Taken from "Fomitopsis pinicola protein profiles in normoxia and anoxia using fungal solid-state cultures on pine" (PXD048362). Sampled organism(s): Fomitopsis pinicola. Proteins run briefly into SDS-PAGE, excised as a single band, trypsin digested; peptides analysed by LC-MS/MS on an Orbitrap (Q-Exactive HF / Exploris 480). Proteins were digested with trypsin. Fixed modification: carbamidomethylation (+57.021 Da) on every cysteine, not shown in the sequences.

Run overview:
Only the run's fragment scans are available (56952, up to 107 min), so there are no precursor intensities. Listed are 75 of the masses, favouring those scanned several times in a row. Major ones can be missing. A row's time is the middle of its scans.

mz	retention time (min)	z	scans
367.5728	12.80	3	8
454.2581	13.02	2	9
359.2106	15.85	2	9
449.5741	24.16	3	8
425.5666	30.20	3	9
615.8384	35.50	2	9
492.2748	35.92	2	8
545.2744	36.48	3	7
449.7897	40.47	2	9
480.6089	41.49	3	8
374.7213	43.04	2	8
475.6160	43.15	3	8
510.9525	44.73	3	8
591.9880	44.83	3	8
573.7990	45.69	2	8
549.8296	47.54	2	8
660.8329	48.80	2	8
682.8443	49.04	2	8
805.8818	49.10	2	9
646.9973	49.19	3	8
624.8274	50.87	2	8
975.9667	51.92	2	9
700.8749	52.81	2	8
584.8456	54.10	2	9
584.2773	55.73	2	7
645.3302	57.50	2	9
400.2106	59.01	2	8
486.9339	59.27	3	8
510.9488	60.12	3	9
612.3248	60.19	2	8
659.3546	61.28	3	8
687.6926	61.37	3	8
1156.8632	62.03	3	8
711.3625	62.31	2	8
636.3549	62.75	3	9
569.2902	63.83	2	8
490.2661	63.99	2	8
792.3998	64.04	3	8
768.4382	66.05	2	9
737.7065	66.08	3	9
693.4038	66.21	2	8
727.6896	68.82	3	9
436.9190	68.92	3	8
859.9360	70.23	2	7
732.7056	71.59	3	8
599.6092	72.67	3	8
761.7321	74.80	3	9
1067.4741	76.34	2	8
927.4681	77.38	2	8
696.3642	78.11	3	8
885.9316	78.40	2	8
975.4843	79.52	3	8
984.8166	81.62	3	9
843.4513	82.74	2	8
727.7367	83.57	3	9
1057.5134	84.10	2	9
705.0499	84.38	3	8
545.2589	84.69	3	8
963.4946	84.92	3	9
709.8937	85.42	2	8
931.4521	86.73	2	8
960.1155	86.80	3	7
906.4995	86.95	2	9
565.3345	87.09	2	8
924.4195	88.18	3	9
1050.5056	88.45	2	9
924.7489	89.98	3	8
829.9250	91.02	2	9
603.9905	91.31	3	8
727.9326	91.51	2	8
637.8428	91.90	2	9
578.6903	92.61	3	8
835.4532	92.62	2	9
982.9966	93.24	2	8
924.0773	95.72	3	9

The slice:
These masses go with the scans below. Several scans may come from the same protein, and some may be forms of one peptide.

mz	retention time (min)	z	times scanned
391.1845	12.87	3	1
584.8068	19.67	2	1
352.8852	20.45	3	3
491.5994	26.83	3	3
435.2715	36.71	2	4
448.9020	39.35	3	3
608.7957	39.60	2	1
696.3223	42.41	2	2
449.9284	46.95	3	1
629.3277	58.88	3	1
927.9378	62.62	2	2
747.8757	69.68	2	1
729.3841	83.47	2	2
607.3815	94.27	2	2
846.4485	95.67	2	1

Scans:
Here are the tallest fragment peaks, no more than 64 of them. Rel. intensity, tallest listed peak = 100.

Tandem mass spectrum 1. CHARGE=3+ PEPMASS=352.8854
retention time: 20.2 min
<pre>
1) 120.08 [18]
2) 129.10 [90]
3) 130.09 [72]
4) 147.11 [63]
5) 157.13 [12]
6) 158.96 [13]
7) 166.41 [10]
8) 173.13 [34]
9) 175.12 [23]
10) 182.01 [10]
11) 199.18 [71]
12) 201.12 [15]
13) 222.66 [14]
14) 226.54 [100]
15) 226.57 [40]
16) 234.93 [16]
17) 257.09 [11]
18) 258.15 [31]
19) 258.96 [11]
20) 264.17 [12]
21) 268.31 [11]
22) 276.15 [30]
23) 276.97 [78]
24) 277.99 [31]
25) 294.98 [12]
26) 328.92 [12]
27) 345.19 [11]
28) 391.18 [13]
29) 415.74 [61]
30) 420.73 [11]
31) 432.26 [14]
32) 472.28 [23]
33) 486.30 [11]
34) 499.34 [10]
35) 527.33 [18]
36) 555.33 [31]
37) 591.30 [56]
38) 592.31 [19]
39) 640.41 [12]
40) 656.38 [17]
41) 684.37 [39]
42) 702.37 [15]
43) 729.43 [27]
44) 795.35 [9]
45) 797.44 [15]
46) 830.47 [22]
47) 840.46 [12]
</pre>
Sequence: LLTSRPLEK [0.99]
Protein: Mitogen-activated protein kinase (FOMPIDRAFT_1147439, S8FCM8, Fomitopsis schrenkii)
Ions assigned: y1-18 = 129.10, y1-17 = 130.09, y1 = 147.11, a2 = 199.18, y2-18 = 258.15, y2 = 276.15, internal TSR = 345.19, y7^2+ = 415.74, y8^2+ = 472.28, y4 = 486.30, y6 = 729.43, y7 = 830.47

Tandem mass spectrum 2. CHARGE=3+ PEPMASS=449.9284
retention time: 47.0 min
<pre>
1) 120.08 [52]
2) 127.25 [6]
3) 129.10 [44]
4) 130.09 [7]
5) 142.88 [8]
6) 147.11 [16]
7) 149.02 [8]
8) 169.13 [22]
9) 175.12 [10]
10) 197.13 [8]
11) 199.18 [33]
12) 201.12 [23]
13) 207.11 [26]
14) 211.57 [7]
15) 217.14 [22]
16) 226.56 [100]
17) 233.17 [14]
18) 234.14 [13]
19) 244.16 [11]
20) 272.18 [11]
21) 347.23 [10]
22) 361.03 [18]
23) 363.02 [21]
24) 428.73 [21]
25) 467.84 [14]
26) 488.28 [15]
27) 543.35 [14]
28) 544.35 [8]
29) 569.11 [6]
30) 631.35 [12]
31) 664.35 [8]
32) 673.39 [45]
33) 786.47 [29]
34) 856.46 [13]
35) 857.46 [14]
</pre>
Sequence: IMKPFSTPVLSK [0.90]
Protein: Mitogen-activated protein kinase (FOMPIDRAFT_1147439, S8FCM8, Fomitopsis schrenkii)
Ions assigned: imm F = 120.08, y1-18 = 129.10, y1-17 = 130.09, y1 = 147.11, a2 = 217.14, y2 = 234.14, y5^2+ = 272.18, y3 = 347.23, y9^2+ = 488.28, y5 = 543.35

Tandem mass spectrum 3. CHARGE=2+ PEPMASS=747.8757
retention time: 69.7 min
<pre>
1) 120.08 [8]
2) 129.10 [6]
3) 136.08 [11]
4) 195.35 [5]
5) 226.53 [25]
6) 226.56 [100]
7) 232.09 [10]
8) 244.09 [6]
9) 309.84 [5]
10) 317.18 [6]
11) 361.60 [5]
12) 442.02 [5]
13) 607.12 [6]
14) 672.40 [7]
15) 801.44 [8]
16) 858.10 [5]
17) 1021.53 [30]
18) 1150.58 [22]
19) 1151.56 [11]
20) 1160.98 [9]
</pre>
Sequence: SGSIEGYELAEALR [0.90]
Protein: EF-hand (DAEQUDRAFT_727186, A0A165Q533, Daedalea quercina)
Ions assigned: imm Y = 136.08, b3 = 232.09, y6 = 672.40, y7 = 801.44, y9 = 1021.53, y10 = 1150.58

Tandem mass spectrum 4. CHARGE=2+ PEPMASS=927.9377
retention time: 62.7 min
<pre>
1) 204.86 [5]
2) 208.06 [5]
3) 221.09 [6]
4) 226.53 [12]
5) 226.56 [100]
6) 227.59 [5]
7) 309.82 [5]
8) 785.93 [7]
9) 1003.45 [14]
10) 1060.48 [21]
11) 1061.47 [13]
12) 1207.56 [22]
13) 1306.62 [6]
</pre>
Sequence: YGLGASVFGPDQEQCVK [0.90]
Protein: Aldehyde dehydrogenase domain-containing protein (FOMPIDRAFT_1022465, S8EH06, Fomitopsis schrenkii)
Ions assigned: b2 = 221.09, y8 = 1003.45, y9 = 1060.48, y10 = 1207.56, y11 = 1306.62

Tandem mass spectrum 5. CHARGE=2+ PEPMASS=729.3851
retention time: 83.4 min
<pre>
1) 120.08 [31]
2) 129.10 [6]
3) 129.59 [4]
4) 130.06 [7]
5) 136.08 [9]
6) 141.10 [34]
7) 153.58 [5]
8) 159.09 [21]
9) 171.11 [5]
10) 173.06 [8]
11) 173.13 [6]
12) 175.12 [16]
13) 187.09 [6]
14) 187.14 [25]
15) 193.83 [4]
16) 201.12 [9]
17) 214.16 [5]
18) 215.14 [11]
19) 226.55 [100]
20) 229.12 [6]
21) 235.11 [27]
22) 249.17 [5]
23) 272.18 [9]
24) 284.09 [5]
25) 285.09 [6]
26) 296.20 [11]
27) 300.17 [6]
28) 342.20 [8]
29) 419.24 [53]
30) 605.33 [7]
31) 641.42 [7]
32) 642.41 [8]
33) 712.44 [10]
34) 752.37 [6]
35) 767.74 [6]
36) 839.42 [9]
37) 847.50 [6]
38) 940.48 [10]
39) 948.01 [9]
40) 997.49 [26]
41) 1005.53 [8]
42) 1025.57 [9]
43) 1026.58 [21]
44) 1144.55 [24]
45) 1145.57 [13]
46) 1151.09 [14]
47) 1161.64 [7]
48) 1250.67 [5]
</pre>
Sequence: LSIFGTSFEVTTR [0.99]
Protein: Mitogen-activated protein kinase (FOMPIDRAFT_1147439, S8FCM8, Fomitopsis schrenkii)
Ions assigned: imm F = 120.08, a2 = 173.13, y1 = 175.12, b2 = 201.12, b3-18 = 296.20, y5 = 605.33, y7 = 839.42, y8 = 940.48, y9 = 997.49, y10 = 1144.55

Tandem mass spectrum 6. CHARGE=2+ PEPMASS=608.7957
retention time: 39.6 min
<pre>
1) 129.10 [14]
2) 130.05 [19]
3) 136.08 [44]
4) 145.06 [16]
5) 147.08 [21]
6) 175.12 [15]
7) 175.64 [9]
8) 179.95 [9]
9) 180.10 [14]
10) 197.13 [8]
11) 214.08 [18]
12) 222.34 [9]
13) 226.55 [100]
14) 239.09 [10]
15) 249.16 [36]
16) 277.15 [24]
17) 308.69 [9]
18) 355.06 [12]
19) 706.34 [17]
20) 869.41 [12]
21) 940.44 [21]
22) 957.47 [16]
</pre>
Sequence: YLAYEVTSDR [0.90]
Protein: Sorting nexin MVP1 (DAEQUDRAFT_763450, A0A165SGR0, Daedalea quercina)
Ions assigned: imm Y = 136.08, y1 = 175.12, a2 = 249.16, b2 = 277.15, y6 = 706.34, y7 = 869.41, y8 = 940.44

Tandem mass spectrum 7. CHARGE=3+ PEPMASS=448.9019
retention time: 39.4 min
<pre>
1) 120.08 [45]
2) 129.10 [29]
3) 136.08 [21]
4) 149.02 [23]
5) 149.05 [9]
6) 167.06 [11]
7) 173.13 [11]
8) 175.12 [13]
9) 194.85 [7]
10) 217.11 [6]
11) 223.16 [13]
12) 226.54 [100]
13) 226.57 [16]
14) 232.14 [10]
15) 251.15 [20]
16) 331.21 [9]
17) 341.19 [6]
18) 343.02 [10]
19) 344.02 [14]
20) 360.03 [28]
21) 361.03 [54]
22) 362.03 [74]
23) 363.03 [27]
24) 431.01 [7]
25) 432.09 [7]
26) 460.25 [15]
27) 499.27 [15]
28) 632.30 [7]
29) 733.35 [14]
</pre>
Sequence: HITFIGSEEVGR [0.99]
Protein: Aldehyde dehydrogenase domain-containing protein (FOMPIDRAFT_1022465, S8EH06, Fomitopsis schrenkii)
Ions assigned: imm F = 120.08, y1 = 175.12, a2 = 223.16, y2 = 232.14, b2 = 251.15, y3 = 331.21, y4 = 460.25, b4 = 499.27, y7 = 733.35

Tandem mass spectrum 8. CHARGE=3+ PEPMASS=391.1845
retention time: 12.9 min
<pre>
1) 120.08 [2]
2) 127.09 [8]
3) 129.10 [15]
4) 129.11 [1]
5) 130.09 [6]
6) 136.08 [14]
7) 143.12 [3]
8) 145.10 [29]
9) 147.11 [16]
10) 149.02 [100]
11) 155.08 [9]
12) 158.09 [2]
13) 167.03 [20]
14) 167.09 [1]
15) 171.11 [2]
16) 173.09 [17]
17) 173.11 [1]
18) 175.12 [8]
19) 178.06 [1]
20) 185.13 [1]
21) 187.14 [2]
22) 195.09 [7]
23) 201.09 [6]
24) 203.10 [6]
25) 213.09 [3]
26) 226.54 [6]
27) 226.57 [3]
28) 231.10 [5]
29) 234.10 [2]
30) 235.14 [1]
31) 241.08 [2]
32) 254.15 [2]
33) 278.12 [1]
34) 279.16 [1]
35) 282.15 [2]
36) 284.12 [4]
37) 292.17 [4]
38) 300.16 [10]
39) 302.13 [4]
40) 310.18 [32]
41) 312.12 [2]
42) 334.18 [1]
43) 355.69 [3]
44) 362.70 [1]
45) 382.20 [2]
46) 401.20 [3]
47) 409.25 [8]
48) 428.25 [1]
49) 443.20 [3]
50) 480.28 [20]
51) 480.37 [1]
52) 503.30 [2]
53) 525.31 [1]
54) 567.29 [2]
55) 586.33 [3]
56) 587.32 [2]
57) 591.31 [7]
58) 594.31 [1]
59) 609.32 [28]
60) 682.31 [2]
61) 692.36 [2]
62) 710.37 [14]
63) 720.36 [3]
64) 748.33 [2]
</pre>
Sequence: unknown

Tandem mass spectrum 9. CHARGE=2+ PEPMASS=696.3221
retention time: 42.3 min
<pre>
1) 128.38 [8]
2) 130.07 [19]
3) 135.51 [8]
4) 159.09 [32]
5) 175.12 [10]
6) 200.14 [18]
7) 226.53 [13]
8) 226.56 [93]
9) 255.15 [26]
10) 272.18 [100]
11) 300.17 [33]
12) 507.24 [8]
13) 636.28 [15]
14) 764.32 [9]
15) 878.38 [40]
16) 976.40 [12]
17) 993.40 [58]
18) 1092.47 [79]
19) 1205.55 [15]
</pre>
Sequence: WLVDNQETCAR [0.99]
Protein: Aldehyde dehydrogenase domain-containing protein (FOMPIDRAFT_1022465, S8EH06, Fomitopsis schrenkii)
Ions assigned: imm W = 159.09, y1 = 175.12, a2 = 272.18, b2 = 300.17, y4 = 507.24, y5 = 636.28, y7 = 878.38, y8 = 993.40, y9 = 1092.47, y10 = 1205.55

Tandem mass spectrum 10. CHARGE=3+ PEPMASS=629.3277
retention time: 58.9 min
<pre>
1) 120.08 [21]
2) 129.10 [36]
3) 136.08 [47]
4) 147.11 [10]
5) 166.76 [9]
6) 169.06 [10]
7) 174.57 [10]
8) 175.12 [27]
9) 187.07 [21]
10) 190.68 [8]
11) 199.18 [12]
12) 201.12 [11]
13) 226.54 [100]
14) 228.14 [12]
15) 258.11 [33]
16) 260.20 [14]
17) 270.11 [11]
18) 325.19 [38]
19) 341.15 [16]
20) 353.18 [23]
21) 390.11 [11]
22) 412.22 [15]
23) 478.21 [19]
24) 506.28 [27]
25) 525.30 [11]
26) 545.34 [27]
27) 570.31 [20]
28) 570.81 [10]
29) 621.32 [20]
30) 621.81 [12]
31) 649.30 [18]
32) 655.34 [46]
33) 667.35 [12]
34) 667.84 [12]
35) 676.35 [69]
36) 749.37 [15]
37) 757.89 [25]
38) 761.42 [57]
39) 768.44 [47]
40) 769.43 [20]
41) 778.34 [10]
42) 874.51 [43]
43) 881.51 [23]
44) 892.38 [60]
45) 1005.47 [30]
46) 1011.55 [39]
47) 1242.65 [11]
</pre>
Sequence: DLKPSNILINENCDLK [0.99]
Protein: Mitogen-activated protein kinase (FOMPIDRAFT_1147439, S8FCM8, Fomitopsis schrenkii)
Ions assigned: y1-18 = 129.10, y1 = 147.11, a2 = 201.12, y2 = 260.20, internal NCD = 390.11, internal PSNI = 412.22, internal PSNIL = 525.30, y5 = 649.30, b6 = 655.34, b12-18^2+ = 667.35, b12-17^2+ = 667.84, b12^2+ = 676.35, b7 = 768.44, y6 = 778.34, b8 = 881.51, y7 = 892.38, y8 = 1005.47

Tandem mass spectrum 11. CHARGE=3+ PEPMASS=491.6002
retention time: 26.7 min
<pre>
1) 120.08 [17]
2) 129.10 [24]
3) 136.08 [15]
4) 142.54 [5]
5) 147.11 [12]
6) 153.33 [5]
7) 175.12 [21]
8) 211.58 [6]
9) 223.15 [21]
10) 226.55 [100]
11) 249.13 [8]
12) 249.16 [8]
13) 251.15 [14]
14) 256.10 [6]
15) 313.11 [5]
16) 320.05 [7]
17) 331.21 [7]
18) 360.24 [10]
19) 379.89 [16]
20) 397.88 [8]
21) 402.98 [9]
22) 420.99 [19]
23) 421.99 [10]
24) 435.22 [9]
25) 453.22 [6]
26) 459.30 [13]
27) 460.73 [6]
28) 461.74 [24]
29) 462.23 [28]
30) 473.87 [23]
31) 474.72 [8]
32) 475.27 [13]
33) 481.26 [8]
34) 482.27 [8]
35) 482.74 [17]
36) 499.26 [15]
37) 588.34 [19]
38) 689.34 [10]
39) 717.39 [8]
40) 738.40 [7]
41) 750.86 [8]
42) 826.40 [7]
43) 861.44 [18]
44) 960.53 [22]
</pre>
Compared with scan 7, this peptide measures about 128.09 Da heavier. The peaks in common include scan 7's b2 and b4. Moved by the same mass: that scan's y2 to 360.24 (y3 here), y3 to 459.30 (y4 here), y4 to 588.34 (y5 here), y7 to 861.44 (y8 here).
Sequence: HITFIGSEEVGRK [0.99]
Protein: Aldehyde dehydrogenase domain-containing protein (FOMPIDRAFT_1022465, S8EH06, Fomitopsis schrenkii)
Ions assigned: imm F = 120.08, y1-18 = 129.10, y1 = 147.11, a2 = 223.15, b2 = 251.15, y3 = 360.24, y4 = 459.30, b4-18 = 481.26, b4 = 499.26, y5 = 588.34, y6 = 717.39, b7-18 = 738.40, y8 = 861.44

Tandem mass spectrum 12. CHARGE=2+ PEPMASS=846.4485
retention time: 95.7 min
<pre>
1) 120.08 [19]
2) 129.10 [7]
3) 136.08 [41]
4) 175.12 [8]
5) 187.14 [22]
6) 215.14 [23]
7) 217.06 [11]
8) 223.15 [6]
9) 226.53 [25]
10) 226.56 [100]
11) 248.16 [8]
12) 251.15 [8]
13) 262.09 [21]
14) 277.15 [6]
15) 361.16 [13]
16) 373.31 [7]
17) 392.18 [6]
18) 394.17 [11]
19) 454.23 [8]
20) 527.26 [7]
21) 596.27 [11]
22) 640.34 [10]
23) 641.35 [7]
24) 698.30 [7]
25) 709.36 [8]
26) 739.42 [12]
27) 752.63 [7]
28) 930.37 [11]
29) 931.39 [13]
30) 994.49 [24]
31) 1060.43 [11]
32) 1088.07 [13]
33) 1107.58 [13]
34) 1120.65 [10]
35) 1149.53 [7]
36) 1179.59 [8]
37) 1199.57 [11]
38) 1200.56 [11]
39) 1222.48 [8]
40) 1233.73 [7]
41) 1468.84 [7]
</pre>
Sequence: TLLDAALGEVLTTCSK [0.90]
Protein: Aldehyde dehydrogenase domain-containing protein (FOMPIDRAFT_1022465, S8EH06, Fomitopsis schrenkii)
Ions assigned: y1-18 = 129.10, a2 = 187.14, b2 = 215.14, y3 = 394.17, y5 = 596.27, y6 = 709.36, y9 = 994.49, y10 = 1107.58
Probable second peptide in the scan: HIFELVTDDELYETMCEYAR, 3+, precursor 845.38. Ions: y1 = 175.12, b2 = 251.15, b4 = 527.26, b5 = 640.34, b10 = 1199.57, y9 = 1222.48

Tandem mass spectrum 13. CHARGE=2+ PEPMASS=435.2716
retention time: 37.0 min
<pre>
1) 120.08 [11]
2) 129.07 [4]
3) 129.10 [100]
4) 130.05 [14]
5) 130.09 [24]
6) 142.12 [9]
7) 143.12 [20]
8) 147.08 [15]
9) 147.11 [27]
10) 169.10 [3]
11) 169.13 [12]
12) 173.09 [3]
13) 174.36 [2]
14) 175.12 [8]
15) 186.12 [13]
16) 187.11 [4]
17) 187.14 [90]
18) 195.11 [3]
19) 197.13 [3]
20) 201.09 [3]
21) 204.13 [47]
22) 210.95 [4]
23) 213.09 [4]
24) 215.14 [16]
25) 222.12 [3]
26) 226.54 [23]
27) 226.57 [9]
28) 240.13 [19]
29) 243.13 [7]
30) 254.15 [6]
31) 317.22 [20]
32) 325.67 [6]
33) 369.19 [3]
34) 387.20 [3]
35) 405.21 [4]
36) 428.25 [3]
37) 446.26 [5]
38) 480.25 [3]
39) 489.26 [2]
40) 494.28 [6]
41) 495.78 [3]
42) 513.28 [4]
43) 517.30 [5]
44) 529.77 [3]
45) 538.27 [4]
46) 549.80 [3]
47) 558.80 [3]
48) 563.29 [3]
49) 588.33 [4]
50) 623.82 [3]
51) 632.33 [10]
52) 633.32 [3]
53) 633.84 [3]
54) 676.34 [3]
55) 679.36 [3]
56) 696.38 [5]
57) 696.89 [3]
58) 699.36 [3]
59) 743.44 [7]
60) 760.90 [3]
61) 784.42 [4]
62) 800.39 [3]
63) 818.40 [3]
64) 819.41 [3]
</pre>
Sequence: unidentified

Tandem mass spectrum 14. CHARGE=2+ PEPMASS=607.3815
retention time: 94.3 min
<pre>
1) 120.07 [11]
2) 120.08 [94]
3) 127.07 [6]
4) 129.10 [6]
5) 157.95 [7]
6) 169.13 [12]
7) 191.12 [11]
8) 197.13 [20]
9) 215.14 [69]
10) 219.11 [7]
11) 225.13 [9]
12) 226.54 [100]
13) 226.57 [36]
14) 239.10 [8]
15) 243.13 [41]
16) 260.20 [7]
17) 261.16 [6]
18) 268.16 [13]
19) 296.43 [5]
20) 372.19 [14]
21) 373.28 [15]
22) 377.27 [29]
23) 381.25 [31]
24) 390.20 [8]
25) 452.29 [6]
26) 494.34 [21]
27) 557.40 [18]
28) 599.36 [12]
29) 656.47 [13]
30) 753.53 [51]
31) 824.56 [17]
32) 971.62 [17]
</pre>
Sequence: ELFAPVALIIK [0.99]
Protein: Aldehyde dehydrogenase domain-containing protein (FOMPIDRAFT_1022465, S8EH06, Fomitopsis schrenkii)
Ions assigned: imm F = 120.08, y1-18 = 129.10, internal PV-28 = 169.13, internal FA-28 = 191.12, internal PV = 197.13, a2 = 215.14, internal FA = 219.11, b2-18 = 225.13, b2 = 243.13, y2 = 260.20, internal LF = 261.16, internal APV = 268.16, b3-18 = 372.19, y3 = 373.28, y7^2+ = 377.27, internal PVAL = 381.25, b3 = 390.20, internal PVALI = 494.34, y5 = 557.40, y6 = 656.47, y7 = 753.53, y8 = 824.56, y9 = 971.62

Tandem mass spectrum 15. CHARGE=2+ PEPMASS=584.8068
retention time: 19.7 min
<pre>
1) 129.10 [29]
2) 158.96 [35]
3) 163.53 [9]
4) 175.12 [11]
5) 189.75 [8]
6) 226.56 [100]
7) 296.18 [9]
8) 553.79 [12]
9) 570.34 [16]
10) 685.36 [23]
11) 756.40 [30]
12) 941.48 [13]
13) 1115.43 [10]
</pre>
Sequence: VGAGQADGIQPR [0.90]
Protein: FAD-binding domain-containing protein (FOMPIDRAFT_1117269, S8FXH8, Fomitopsis schrenkii)
Ions assigned: a2 = 129.10, y1 = 175.12, y5 = 570.34, y6 = 685.36, y7 = 756.40, y9 = 941.48

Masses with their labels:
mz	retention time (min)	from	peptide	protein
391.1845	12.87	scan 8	unknown	-
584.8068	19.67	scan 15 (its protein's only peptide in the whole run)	VGAGQADGIQPR	FAD-binding domain-containing protein (S8FXH8) (rests on one peptide)
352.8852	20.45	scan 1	LLTSRPLEK	Mitogen-activated protein kinase (S8FCM8)
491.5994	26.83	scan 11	HITFIGSEEVGRK	Aldehyde dehydrogenase domain-containing protein (S8EH06)
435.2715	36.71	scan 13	unknown	-
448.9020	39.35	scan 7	HITFIGSEEVGR	Aldehyde dehydrogenase domain-containing protein (S8EH06)
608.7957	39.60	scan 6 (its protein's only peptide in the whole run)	YLAYEVTSDR	Sorting nexin MVP1 (A0A165SGR0) (rests on one peptide)
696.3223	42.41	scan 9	WLVDNQETCAR	Aldehyde dehydrogenase domain-containing protein (S8EH06)
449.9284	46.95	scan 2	IMKPFSTPVLSK	Mitogen-activated protein kinase (S8FCM8)
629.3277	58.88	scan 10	DLKPSNILINENCDLK	Mitogen-activated protein kinase (S8FCM8)
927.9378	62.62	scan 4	YGLGASVFGPDQEQCVK	Aldehyde dehydrogenase domain-containing protein (S8EH06)
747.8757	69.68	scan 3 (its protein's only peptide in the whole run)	SGSIEGYELAEALR	EF-hand (A0A165Q533) (rests on one peptide)
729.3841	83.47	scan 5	LSIFGTSFEVTTR	Mitogen-activated protein kinase (S8FCM8)
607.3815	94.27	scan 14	ELFAPVALIIK	Aldehyde dehydrogenase domain-containing protein (S8EH06)
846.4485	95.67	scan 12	TLLDAALGEVLTTCSK	Aldehyde dehydrogenase domain-containing protein (S8EH06)

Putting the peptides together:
- Scans 1, 2, 5 and 10: 4 peptides of Mitogen-activated protein kinase (FOMPIDRAFT_1147439, S8FCM8, Fomitopsis schrenkii). These scans cover residues 6-18, 50-61, 106-114 and 140-155 of its 374 residues.
- Scans 4, 7, 9, 11, 12 and 14: 6 peptides of Aldehyde dehydrogenase domain-containing protein (FOMPIDRAFT_1022465, S8EH06, Fomitopsis schrenkii). These scans cover residues 137-147, 156-171, 290-302, 458-468 and 484-500 of its 611 residues.